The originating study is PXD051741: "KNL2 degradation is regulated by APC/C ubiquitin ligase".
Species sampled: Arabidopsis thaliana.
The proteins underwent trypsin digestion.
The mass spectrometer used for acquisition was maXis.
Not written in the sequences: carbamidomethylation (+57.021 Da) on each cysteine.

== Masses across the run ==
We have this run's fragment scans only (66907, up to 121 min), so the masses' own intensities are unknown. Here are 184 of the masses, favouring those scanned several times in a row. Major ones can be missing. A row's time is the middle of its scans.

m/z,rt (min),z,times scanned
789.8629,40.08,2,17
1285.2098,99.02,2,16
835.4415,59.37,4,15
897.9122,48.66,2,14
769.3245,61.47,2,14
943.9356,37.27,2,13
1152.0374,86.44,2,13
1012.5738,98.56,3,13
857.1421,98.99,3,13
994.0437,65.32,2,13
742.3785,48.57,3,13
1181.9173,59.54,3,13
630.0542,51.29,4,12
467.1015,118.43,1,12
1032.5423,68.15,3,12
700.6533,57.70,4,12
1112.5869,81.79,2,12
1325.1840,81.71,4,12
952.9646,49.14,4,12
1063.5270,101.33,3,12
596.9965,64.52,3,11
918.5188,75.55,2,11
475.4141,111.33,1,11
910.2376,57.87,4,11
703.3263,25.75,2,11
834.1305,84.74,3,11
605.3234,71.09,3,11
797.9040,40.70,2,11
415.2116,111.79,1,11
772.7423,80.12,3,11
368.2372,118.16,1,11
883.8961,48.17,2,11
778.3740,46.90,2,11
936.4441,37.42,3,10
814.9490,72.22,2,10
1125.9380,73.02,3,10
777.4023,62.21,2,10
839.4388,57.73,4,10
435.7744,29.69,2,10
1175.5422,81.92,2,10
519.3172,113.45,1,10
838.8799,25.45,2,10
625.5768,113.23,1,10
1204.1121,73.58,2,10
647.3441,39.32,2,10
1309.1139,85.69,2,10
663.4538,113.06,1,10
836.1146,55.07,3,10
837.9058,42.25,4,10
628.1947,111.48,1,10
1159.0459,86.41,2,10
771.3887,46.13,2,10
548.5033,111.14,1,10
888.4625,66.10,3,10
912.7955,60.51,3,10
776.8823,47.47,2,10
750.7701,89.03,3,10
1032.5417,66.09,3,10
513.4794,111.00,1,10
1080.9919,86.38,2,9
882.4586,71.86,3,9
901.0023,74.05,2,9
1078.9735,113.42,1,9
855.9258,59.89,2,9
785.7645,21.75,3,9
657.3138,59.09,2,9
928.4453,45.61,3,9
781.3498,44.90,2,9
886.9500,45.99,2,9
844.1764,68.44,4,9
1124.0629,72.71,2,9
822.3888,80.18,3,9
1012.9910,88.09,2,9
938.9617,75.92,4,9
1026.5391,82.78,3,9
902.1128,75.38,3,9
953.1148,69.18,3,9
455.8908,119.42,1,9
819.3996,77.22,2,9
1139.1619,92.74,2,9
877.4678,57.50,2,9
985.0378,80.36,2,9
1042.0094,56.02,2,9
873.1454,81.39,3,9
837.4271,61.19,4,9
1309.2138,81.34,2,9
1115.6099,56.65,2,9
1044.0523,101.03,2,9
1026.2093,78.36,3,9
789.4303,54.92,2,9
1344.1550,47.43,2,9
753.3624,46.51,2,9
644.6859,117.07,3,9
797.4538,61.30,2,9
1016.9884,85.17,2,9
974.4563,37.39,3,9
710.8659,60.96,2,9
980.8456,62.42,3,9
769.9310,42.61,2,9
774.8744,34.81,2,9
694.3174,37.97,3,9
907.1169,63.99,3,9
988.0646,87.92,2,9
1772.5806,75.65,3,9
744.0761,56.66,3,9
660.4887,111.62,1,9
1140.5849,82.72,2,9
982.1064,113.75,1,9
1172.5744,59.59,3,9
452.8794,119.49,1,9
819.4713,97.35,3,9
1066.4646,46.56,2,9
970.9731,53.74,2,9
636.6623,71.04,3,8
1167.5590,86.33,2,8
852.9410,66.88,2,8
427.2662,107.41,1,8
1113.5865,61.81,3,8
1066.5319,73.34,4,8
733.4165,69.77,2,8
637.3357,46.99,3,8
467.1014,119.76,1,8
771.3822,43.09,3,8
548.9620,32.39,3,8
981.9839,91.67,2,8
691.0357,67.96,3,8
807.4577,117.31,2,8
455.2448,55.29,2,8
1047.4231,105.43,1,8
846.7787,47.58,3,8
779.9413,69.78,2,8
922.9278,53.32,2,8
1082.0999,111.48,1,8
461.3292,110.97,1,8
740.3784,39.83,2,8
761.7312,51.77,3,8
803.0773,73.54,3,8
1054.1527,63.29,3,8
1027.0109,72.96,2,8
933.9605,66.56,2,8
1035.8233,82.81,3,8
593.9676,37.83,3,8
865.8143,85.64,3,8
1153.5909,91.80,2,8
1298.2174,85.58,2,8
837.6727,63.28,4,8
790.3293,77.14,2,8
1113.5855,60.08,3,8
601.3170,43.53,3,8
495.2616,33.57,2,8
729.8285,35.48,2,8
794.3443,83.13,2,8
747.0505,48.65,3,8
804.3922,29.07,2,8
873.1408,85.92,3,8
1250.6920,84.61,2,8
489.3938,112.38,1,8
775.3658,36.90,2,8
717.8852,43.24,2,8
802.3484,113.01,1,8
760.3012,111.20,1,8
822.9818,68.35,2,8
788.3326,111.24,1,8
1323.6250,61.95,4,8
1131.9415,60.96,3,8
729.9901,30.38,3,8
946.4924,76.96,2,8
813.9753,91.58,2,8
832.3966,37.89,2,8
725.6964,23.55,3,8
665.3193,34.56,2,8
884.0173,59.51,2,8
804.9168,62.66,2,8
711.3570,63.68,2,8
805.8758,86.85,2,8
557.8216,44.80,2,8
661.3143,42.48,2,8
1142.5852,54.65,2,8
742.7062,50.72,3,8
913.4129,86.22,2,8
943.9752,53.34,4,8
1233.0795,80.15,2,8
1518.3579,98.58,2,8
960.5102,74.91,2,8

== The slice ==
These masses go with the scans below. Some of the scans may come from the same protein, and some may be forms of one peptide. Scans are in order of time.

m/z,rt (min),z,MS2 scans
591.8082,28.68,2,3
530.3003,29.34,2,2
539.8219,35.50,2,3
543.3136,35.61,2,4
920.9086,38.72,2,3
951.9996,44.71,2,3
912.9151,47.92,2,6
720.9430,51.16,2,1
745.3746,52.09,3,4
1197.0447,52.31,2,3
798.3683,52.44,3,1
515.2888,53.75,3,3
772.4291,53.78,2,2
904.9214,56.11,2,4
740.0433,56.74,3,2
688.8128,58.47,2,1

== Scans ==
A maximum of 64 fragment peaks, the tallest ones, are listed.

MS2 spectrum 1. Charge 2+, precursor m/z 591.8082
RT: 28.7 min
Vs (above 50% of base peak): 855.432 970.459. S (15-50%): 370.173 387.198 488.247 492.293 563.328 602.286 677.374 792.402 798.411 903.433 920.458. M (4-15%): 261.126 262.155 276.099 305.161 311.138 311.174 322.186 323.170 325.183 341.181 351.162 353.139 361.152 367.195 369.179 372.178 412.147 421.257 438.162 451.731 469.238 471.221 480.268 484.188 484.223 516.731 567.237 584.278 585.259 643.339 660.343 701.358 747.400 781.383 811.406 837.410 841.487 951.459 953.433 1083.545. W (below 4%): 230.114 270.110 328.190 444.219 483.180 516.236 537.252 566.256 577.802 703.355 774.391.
Peak annotations:
- y(3), 387.198
- y(4), 488.247
- y(5), 602.286
- y(6), 701.358
- y(7), 798.411
- y(8), 855.432
- y(9), 970.459
- y(10), 1083.545
- b(3), 328.190
- y(3)-NH3, 370.173
- y(4)-NH3, 471.221
- y(5)-H2O, 584.278
- y(5)-NH3, 585.259
- y(7)-NH3, 781.383
- y(9)-NH3, 953.433
- b(4)-H2O, 367.195
- DGP internal, 270.110
- PVN internal, 311.174
- DGPV internal, 369.179
Hits:
  VLDGPVNTPDR, probability 0.99

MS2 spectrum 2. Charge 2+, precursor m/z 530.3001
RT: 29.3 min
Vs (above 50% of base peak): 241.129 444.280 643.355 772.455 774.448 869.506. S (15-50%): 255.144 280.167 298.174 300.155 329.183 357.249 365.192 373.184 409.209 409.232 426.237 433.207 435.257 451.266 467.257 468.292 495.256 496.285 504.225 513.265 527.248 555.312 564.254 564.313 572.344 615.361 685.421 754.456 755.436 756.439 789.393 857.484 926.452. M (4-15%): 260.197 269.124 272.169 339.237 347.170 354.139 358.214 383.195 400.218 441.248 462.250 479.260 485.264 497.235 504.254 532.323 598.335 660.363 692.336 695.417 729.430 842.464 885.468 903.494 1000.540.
Peak annotations:
- y(4), 564.313
- y(6), 774.448
- y(7), 903.494
- b(4), 496.285
- b(5), 643.355
- b(6), 756.439
- y(3)-NH3, 400.218
- y(5)-NH3, 660.363
- b(2)-NH3, 269.124
- b(3)-H2O, 365.192
- b(4)-NH3, 479.260
- a(4), 468.292
- a(5), 615.361
- PLF internal, 358.214
Hits:
  REPLFLER, probability 0.99

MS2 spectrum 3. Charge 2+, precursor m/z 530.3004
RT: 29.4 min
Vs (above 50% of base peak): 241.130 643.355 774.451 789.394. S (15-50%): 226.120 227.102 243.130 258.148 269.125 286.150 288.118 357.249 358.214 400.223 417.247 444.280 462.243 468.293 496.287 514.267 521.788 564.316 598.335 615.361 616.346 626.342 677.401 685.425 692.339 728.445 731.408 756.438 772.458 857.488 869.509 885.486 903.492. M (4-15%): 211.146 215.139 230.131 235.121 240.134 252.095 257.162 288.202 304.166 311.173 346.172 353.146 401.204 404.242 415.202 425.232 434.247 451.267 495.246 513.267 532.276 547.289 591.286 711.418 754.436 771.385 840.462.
Same precursor as scan 2 and at about the same time. Recurring here: that scan's b(4), b(5), b(6), y(4), y(6) and y(7).
Peak annotations:
- y(2), 304.166
- y(3), 417.247
- y(4), 564.316
- y(5), 677.401
- y(6), 774.451
- y(7), 903.492
- b(2), 286.150
- b(4), 496.287
- b(5), 643.355
- b(6), 756.438
- b(7), 885.486
- y(3)-NH3, 400.223
- y(4)-NH3, 547.289
- b(2)-NH3, 269.125
- b(4)-NH3²⁺, 240.134
- b(7)-H2O²⁺, 434.247
- a(4), 468.293
- a(5), 615.361
- a(6), 728.445
- a(7), 857.488
- precursor-NH3²⁺, 521.788
- PLF internal, 358.214
Hits:
  REPLFLER, probability 0.99

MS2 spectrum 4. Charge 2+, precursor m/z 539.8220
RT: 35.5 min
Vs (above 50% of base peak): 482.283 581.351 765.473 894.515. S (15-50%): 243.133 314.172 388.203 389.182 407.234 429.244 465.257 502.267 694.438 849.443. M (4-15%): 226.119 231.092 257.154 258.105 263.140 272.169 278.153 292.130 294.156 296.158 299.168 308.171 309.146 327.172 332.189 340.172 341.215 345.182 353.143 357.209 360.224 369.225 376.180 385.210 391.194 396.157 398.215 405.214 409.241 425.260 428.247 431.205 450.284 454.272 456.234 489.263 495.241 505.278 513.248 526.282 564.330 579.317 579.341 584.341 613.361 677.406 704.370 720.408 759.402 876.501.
Peak annotations:
- y(3), 425.260
- y(4), 482.283
- y(5), 581.351
- y(6), 694.438
- y(7), 765.473
- y(8), 894.515
- b(3), 314.172
- b(4), 385.210
- y(4)-NH3, 465.257
- y(5)-NH3, 564.330
- y(6)-NH3, 677.406
- y(8)-H2O, 876.501
- b(3)-H2O, 296.158
- LE internal, 243.133
- VGH internal, 294.156
- GHL internal, 308.171
- AIVG internal, 341.215
Hits:
  ALEAIVGHLR, probability 0.99

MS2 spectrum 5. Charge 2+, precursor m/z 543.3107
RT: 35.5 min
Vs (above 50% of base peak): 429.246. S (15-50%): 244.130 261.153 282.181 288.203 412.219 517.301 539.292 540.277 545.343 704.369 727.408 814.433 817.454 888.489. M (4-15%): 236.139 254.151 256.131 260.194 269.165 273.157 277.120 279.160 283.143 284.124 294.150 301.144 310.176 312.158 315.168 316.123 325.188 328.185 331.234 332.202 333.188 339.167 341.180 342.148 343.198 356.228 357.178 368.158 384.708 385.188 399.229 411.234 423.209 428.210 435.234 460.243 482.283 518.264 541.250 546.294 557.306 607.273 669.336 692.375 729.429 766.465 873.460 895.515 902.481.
Peak annotations:
- y(2), 261.153
- y(4), 429.246
- y(5), 557.306
- y(5)²⁺, 279.160
- y(6), 704.369
- y(7), 817.454
- y(8), 888.489
- y(2)-NH3, 244.130
- y(3)-NH3, 315.168
- y(4)-H2O, 411.234
- y(4)-NH3, 412.219
- y(5)-NH3, 540.277
- PAL internal, 282.181
Hits:
  VPALFQPANK with an M+1 precursor, probability 0.90

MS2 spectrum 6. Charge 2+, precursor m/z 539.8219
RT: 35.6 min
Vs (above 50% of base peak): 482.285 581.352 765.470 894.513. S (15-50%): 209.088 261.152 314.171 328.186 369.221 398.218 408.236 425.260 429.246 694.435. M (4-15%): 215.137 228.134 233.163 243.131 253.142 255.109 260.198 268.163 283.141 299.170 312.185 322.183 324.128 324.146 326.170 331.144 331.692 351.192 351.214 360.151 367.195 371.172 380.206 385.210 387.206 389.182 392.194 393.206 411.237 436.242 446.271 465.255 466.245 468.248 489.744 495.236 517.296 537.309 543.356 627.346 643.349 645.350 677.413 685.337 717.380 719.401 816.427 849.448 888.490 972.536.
The same precursor as scan 4 and at about the same time. The peaks in common include scan 4's b(3), b(4), y(3), y(4), y(5), y(6), y(7) and y(8).
Peak annotations:
- y(3), 425.260
- y(4), 482.285
- y(5), 581.352
- y(6), 694.435
- y(7), 765.470
- y(8), 894.513
- b(3), 314.171
- b(4), 385.210
- y(3)-NH3, 408.236
- y(4)-NH3, 465.255
- y(6)-NH3, 677.413
- b(4)-H2O, 367.195
- LE-CO internal, 215.137
- LE internal, 243.131
Hits:
  ALEAIVGHLR, probability 0.99

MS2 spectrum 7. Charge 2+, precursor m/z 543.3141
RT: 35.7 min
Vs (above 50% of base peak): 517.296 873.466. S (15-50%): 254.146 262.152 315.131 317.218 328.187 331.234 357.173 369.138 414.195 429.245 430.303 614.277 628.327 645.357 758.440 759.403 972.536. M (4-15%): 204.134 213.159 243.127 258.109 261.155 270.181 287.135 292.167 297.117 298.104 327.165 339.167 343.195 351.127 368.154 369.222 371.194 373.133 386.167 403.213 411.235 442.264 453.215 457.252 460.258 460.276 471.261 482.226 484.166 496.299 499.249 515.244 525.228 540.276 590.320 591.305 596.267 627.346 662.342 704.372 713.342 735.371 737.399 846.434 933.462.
Peak annotations:
- y(3), 331.234
- y(4), 460.276
- y(5), 517.296
- y(6), 645.357
- y(7), 758.440
- y(8), 873.466
- y(9), 972.536
- b(2), 213.159
- b(3), 328.187
- y(4)-H2O, 442.264
- y(6)-H2O, 627.346
- y(6)-NH3, 628.327
- GEA internal, 258.109
- QGE-H2O internal, 297.117
- QGE internal, 315.131
- GEAL internal, 371.194
- QGEA internal, 386.167
- DLQG internal, 414.195
Hits:
  IVDLQGEALK, probability 0.99

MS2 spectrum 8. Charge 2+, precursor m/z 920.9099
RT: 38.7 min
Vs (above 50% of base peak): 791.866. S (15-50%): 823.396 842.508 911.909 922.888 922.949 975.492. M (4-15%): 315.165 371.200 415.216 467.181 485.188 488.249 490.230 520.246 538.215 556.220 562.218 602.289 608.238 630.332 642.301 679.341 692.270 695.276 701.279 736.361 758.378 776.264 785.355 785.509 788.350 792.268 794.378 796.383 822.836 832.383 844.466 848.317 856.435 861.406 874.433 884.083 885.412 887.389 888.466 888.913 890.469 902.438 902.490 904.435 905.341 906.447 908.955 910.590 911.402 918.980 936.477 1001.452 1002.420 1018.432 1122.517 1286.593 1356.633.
Peak annotations:
- y(8), 888.466
- y(9), 975.492
- y(9)²⁺, 488.249
- y(10), 1122.517
- y(12), 1356.633
- y(14)²⁺, 791.866
- b(4), 485.188
- b(5), 556.220
- b(4)-H2O, 467.181
- b(5)-H2O, 538.215
- b(6)-H2O, 701.279
- b(7)-H2O, 848.317
- precursor-CH4SO²⁺, 888.913
- precursor-H2O²⁺, 911.909
- PEAYM(ox) internal, 608.238
Hits:
  EEPEAYM(ox)SPAM(ox)DAVLR, probability 0.90

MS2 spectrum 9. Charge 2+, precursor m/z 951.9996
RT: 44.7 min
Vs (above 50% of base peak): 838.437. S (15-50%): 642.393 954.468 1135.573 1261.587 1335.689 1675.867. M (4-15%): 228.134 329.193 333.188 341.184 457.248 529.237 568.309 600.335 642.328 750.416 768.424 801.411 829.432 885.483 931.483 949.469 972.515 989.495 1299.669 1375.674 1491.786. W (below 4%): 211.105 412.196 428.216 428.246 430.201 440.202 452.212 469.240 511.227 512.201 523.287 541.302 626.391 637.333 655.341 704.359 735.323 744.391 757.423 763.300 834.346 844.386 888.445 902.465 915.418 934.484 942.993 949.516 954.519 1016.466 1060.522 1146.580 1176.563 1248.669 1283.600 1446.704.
Peak annotations:
- y(3), 333.188
- y(6), 642.393
- y(7), 757.423
- y(8), 885.483
- y(9), 972.515
- y(10), 1135.573
- y(11), 1248.669
- y(12), 1335.689
- y(14), 1491.786
- y(16), 1675.867
- y(16)²⁺, 838.437
- y(17)²⁺, 902.465
- b(2), 228.134
- b(5), 469.240
- b(6), 568.309
- b(7), 655.341
- b(8), 768.424
- b(9), 931.483
- b(11), 1146.580
- y(16)-H2O²⁺, 829.432
- b(2)-NH3, 211.105
- b(5)-NH3, 452.212
- b(7)-H2O, 637.333
- b(8)-H2O, 750.416
- precursor-H2O²⁺, 942.993
- PSGV internal, 341.184
- PSGVS internal, 428.216
- PSGVSI internal, 541.302
Hits:
  VQPSGVSIYSQDPVLSAR, probability 0.99

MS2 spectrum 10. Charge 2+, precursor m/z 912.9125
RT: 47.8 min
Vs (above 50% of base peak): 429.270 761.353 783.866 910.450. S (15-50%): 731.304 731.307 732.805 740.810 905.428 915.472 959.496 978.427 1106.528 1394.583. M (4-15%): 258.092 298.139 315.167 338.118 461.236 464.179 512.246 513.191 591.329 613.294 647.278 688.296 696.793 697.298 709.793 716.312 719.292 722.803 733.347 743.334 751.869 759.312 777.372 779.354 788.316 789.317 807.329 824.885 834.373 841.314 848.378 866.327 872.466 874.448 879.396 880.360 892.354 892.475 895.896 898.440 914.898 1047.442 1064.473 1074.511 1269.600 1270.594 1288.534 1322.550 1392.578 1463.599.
Relative to scan 8, this peptide measures about 15.99 Da lighter. Moved by the same mass, divided by the ion's charge: scan 8's y(8) to 872.466, y(9) to 959.496, y(10) to 1106.528, y(14)²⁺ to 783.866.
Peak annotations:
- y(8), 872.466
- y(9), 959.496
- y(10), 1106.528
- y(11), 1269.600
- y(14)²⁺, 783.866
- y(15)²⁺, 848.378
- b(6), 719.292
- b(7), 866.327
- y(14)-CH4SO²⁺, 751.869
- y(11) isotope, 1270.594
Hits:
  EEPEAYM(ox)SPAMDAVLR, probability 0.90

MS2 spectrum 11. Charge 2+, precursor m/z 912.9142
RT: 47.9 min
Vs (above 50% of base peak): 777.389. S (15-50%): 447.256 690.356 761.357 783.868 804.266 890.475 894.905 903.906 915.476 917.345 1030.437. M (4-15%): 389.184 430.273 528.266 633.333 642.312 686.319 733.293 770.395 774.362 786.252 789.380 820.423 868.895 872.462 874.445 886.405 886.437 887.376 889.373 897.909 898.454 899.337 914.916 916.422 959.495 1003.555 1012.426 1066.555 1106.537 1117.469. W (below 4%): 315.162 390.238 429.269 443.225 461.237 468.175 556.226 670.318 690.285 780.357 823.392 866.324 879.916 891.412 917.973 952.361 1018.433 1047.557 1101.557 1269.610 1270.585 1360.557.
The same precursor as scan 10 and at about the same time. The peaks in common include scan 10's b(7), y(8), y(9), y(10), y(11) and y(14)²⁺.
Peak annotations:
- y(8), 872.462
- y(9), 959.495
- y(10), 1106.537
- y(11), 1269.610
- y(14)²⁺, 783.868
- b(5), 556.226
- b(7), 866.324
- precursor-H2O²⁺, 903.906
Hits:
  EEPEAYM(ox)SPAMDAVLR, probability 0.90

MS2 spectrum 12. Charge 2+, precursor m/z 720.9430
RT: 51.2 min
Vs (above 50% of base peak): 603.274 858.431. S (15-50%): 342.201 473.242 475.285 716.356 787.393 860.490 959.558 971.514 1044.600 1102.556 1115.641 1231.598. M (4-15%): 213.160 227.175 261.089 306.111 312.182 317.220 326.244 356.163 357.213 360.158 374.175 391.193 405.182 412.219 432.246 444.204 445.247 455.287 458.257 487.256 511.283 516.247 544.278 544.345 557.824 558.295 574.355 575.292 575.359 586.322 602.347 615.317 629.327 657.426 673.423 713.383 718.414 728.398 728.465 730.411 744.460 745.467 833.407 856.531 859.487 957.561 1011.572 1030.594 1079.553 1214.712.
Peak annotations:
- y(3), 317.220
- y(5), 544.345
- y(6), 657.426
- y(7), 728.465
- y(8), 856.531
- y(9), 957.561
- y(10), 1044.600
- y(11), 1115.641
- y(12), 1214.712
- b(2), 227.175
- b(3), 326.244
- b(10), 1011.572
Hits:
  LLVASTQAINLIGK, probability 0.90

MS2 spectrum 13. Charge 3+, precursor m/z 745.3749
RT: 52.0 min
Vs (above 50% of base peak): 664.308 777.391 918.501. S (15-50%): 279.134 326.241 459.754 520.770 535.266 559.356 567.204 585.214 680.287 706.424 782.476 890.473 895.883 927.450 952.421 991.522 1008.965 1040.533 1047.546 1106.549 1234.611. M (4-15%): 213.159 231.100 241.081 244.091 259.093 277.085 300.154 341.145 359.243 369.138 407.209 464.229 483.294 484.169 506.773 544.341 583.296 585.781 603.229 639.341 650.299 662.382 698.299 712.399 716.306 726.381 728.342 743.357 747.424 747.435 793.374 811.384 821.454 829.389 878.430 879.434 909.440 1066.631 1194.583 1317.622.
Peak annotations:
- y(3), 359.243
- y(5), 559.356
- y(6), 706.424
- y(7), 821.454
- y(8), 918.501
- y(8)²⁺, 459.754
- y(9), 1047.546
- y(10), 1194.583
- b(6), 639.341
- b(7), 726.381
- b(8)²⁺, 407.209
- b(9), 927.450
- b(9)²⁺, 464.229
- b(10), 1040.533
- b(10)²⁺, 520.770
- b(9)-H2O, 909.440
- b(11)-NH3²⁺, 585.781
- b(12)-NH3²⁺, 650.299
- b(15)-H2O²⁺, 829.389
Hits:
  SSLHTISSNLM(ox)EPDFSLLAR, probability 0.99

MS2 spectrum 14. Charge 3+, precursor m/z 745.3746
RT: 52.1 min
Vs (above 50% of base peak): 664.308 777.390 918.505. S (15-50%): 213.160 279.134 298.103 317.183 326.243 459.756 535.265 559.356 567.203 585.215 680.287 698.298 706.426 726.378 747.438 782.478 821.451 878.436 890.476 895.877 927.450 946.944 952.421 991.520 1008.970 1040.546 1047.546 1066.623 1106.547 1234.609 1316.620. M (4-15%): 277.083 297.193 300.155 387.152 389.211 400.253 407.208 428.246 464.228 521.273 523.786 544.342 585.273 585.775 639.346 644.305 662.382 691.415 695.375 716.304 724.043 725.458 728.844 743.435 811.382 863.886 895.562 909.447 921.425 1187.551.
Same precursor as scan 13 and at about the same time. Shared peaks include that scan's b(9)²⁺, b(10), y(5), y(6), y(7), y(8), y(8)²⁺ and y(9).
Peak annotations:
- y(5), 559.356
- y(6), 706.426
- y(7), 821.451
- y(8), 918.505
- y(8)²⁺, 459.756
- y(9), 1047.546
- b(6), 639.346
- b(7), 726.378
- b(8)²⁺, 407.208
- b(9), 927.450
- b(9)²⁺, 464.228
- b(10), 1040.546
- b(12), 1316.620
- b(9)-H2O, 909.447
- b(11)-NH3²⁺, 585.775
- precursor-CH4SO³⁺, 724.043
Hits:
  SSLHTISSNLM(ox)EPDFSLLAR, probability 0.99

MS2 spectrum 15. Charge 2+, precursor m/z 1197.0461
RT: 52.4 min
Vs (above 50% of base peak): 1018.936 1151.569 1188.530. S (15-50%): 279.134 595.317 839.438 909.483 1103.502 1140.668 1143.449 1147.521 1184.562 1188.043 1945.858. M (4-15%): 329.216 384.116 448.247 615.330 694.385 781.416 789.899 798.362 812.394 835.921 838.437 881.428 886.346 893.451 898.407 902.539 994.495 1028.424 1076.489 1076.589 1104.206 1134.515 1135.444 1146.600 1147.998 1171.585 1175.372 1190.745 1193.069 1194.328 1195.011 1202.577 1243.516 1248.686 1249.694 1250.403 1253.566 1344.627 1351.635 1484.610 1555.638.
Peak annotations:
- y(4), 448.247
- y(5), 595.317
- y(6), 694.385
- y(7), 781.416
- y(8), 838.437
- y(9), 909.483
- y(11), 1151.569
- y(19)²⁺, 1018.936
- y(22)²⁺, 1147.521
- b(8), 798.362
- b(10), 1028.424
- b(11), 1143.449
- b(14), 1484.610
- b(15), 1555.638
- b(19), 1945.858
- precursor-H2O²⁺, 1188.043
- precursor-NH3²⁺, 1188.530
Hits:
  VSGLPDNDDDDVQNAGSVFSSVR, probability 0.99

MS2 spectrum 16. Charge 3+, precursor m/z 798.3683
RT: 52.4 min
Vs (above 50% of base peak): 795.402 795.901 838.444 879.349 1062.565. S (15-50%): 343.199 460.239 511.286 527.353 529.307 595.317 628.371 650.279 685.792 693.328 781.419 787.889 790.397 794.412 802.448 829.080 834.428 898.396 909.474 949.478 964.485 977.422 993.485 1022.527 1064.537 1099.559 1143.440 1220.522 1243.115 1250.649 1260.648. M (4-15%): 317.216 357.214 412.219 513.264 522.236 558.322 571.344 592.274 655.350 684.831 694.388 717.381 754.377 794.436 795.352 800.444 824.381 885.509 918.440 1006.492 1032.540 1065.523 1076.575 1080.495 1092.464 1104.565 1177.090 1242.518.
The same neutral mass as scan 15, in a different charge state and at about the same time. Shared peaks include that scan's b(11), y(5), y(6), y(7), y(8) and y(9).
Peak annotations:
- y(5), 595.317
- y(6), 694.388
- y(7), 781.419
- y(8), 838.444
- y(9), 909.474
- y(12), 1250.649
- b(4), 357.214
- b(11), 1143.440
- b(12), 1242.518
- y(10)-NH3, 1006.492
Hits:
  VSGLPDNDDDDVQNAGSVFSSVR, probability 0.90

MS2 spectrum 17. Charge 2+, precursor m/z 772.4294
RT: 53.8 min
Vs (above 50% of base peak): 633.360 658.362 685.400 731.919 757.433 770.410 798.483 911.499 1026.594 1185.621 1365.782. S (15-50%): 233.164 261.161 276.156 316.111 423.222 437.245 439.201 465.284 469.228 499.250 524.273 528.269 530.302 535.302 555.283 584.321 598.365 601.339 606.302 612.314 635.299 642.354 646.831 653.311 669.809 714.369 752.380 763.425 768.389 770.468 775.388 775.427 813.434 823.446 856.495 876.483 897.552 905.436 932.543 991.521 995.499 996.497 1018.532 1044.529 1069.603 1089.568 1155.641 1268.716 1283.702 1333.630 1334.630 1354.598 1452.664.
Peak annotations:
- y(2), 276.156
- y(3), 423.222
- y(5), 633.360
- y(8), 932.543
- y(9), 1069.603
- y(9)²⁺, 535.302
- y(11), 1283.702
- y(11)²⁺, 642.354
- b(2), 261.161
- b(5), 612.314
- b(8), 911.499
- b(11), 1268.716
- a(2), 233.164
- a(5), 584.321
- precursor-H2O²⁺, 763.425
Hits:
  FLVDHTVVPLFEK, probability 0.99

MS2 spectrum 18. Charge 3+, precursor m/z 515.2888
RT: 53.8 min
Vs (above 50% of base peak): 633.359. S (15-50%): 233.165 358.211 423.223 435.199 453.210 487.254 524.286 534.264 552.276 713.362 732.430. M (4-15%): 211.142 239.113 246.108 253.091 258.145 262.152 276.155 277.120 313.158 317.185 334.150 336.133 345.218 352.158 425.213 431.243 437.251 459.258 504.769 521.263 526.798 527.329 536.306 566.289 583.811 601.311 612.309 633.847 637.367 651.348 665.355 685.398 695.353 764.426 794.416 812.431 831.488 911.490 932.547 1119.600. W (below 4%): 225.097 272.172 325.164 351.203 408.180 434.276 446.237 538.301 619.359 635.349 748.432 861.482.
The same neutral mass as scan 17, at another charge and at about the same time. Shared peaks include scan 17's b(5), b(8), y(2), y(3), y(5) and y(8).
Peak annotations:
- y(2), 276.155
- y(3), 423.223
- y(4), 536.306
- y(5), 633.359
- y(5)²⁺, 317.185
- y(6), 732.430
- y(7), 831.488
- y(8), 932.547
- b(5), 612.309
- b(6), 713.362
- b(7), 812.431
- b(8), 911.490
- y(2)-H2O, 258.145
- y(9)-NH3²⁺, 526.798
- y(10)-H2O²⁺, 583.811
- y(11)-NH3²⁺, 633.847
- b(6)-H2O, 695.353
- b(7)-H2O, 794.416
- a(2), 233.165
- PL internal, 211.142
- DH-CO internal, 225.097
- HT internal, 239.113
- DH internal, 253.091
- FE internal, 277.120
- VDH internal, 352.158
- PLF internal, 358.211
- HTVV internal, 437.251
- VDHT internal, 453.210
- PLFE internal, 487.254
Hits:
  FLVDHTVVPLFEK, probability 0.99

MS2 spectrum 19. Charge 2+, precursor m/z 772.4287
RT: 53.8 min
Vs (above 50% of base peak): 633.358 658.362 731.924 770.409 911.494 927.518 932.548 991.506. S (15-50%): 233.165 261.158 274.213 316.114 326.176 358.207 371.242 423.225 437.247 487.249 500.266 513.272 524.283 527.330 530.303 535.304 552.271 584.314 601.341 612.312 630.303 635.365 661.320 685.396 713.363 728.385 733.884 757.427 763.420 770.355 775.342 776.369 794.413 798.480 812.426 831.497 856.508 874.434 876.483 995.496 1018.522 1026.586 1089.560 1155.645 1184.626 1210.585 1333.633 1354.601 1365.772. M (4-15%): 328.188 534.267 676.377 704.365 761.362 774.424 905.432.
Same precursor as scan 17 and at about the same time. Shared peaks include that scan's b(2), b(5), b(8), y(3), y(5), y(8) and y(9)²⁺.
Peak annotations:
- y(3), 423.225
- y(5), 633.358
- y(7), 831.497
- y(8), 932.548
- y(9)²⁺, 535.304
- y(10), 1184.626
- b(2), 261.158
- b(5), 612.312
- b(6), 713.363
- b(7), 812.426
- b(8), 911.494
- y(6)-NH3²⁺, 358.207
- b(7)-H2O, 794.413
- a(2), 233.165
- a(5), 584.314
- precursor-H2O²⁺, 763.420
- LVD internal, 328.188
- HTVV internal, 437.247
Hits:
  FLVDHTVVPLFEK, probability 0.99

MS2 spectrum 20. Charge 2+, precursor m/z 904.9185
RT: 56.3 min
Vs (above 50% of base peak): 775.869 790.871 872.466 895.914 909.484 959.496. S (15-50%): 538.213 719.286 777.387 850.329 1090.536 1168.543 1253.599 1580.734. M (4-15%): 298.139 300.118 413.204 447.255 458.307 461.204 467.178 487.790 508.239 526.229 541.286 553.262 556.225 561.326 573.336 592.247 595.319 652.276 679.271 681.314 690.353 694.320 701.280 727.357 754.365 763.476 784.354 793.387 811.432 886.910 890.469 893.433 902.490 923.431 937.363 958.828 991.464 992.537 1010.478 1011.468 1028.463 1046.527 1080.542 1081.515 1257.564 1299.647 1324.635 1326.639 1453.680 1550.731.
Relative to scan 10, this peptide measures about 15.99 Da lighter. Shared peaks include that scan's b(6), y(8) and y(9). Shifted by that mass, divided by the ion's charge: scan 10's b(7) to 850.329, y(10) to 1090.536, y(11) to 1253.599, y(14)²⁺ to 775.869.
Peak annotations:
- y(4), 458.307
- y(5), 573.336
- y(8), 872.466
- y(9), 959.496
- y(10), 1090.536
- y(11), 1253.599
- y(12), 1324.635
- y(13), 1453.680
- y(14), 1550.731
- y(14)²⁺, 775.869
- b(5), 556.225
- b(6), 719.286
- b(7), 850.329
- b(8), 937.363
- b(4)-H2O, 467.178
- b(5)-H2O, 538.213
- b(6)-H2O, 701.280
- precursor-H2O²⁺, 895.914
- PEA internal, 298.139
- PEAY internal, 461.204
- PEAYM internal, 592.247
- PEAYMS internal, 679.271
Hits:
  EEPEAYMSPAMDAVLR, probability 0.90

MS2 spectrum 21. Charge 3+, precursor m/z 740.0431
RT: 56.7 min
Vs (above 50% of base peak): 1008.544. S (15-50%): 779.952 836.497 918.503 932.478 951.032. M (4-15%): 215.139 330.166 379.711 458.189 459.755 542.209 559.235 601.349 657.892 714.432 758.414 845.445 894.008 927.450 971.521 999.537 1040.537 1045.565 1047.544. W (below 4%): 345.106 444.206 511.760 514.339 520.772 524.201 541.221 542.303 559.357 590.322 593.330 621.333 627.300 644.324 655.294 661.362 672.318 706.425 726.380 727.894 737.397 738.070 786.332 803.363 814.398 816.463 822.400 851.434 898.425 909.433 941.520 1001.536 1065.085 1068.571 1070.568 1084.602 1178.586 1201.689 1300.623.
Compared with scan 14, the neutral mass is about 15.99 Da lighter. Shared peaks include scan 14's b(7), b(9), b(10), y(5), y(6), y(8), y(8)²⁺ and y(9). Moved by the same mass: that scan's b(12) to 1300.623.
Peak annotations:
- y(5), 559.357
- y(6), 706.425
- y(8), 918.503
- y(8)²⁺, 459.755
- y(9), 1047.544
- y(10), 1178.586
- y(17)³⁺, 644.324
- b(7), 726.380
- b(9), 927.450
- b(10), 1040.537
- b(10)²⁺, 520.772
- b(12), 1300.623
- b(6)-H2O, 621.333
Hits:
  SSLHTISSNLMEPDFSLLAR, probability 0.90

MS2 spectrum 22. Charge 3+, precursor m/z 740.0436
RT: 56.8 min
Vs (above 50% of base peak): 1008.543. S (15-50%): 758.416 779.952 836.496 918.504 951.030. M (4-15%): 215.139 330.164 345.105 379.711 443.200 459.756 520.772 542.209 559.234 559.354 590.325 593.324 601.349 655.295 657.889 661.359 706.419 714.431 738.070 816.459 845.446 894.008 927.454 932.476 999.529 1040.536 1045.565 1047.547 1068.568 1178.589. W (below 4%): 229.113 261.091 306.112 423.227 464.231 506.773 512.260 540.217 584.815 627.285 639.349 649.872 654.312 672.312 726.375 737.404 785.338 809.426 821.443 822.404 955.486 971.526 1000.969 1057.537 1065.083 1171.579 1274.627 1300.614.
The same precursor as scan 21 and at about the same time. Recurring here: that scan's b(10)²⁺, b(12), y(5), y(6), y(8), y(8)²⁺, y(9) and y(10).
Peak annotations:
- y(5), 559.354
- y(6), 706.419
- y(7), 821.443
- y(8), 918.504
- y(8)²⁺, 459.756
- y(9), 1047.547
- y(10), 1178.589
- b(6), 639.349
- b(7), 726.375
- b(9), 927.454
- b(9)²⁺, 464.231
- b(10), 1040.536
- b(10)²⁺, 520.772
- b(11), 1171.579
- b(12), 1300.614
- y(19)-NH3²⁺, 1057.537
- b(10)-NH3²⁺, 512.260
Hits:
  SSLHTISSNLMEPDFSLLAR, probability 0.90

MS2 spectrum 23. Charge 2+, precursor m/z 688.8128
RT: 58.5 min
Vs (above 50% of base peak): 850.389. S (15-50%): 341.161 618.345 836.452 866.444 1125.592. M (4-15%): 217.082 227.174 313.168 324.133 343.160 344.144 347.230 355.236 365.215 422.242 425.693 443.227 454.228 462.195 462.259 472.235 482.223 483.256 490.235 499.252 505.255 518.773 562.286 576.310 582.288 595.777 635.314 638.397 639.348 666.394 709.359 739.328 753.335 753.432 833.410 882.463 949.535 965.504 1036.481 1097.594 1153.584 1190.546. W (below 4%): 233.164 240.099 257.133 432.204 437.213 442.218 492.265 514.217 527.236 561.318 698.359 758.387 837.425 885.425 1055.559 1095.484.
Peak annotations:
- y(6), 753.335
- y(7), 850.389
- y(7)²⁺, 425.693
- y(8), 1036.481
- y(10), 1190.546
- y(10)²⁺, 595.777
- b(3), 341.161
- b(4), 527.236
- a(3), 313.168
Hits:
  WPGWPGDCVFR, probability 0.90

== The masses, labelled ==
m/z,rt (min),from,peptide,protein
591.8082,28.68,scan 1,VLDGPVNTPDR,PEP
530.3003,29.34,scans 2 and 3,REPLFLER,PEP
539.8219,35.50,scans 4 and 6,ALEAIVGHLR,PEP
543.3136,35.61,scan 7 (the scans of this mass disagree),IVDLQGEALK,PEP
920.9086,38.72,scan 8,EEPEAYM(ox)SPAM(ox)DAVLR,PEP
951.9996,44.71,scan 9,VQPSGVSIYSQDPVLSAR,PEP
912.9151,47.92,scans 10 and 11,EEPEAYM(ox)SPAMDAVLR,PEP
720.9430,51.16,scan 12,LLVASTQAINLIGK,PEP
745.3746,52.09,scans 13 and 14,SSLHTISSNLM(ox)EPDFSLLAR,PEP
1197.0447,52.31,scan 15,VSGLPDNDDDDVQNAGSVFSSVR,PEP
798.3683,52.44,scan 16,VSGLPDNDDDDVQNAGSVFSSVR,PEP
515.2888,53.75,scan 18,FLVDHTVVPLFEK,PEP
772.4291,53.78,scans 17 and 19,FLVDHTVVPLFEK,PEP
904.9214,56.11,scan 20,EEPEAYMSPAMDAVLR,PEP
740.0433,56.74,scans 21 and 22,SSLHTISSNLMEPDFSLLAR,PEP
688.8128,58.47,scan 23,WPGWPGDCVFR,PEP

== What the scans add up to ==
- Scans 1, 2, 3, 4, 6, 7, 8, 9, 10, 11, 12, 13, 14, 15, 16, 17, 18, 19, 20, 21, 22 and 23: 11 peptides of RNA-binding KH domain-containing protein PEPPER (PEP, Q9SZH4). These scans cover residues 67-77, 109-119, 127-142, 147-183, 217-226, 230-239, 241-253, 273-300 and 308-325 of its 495 residues.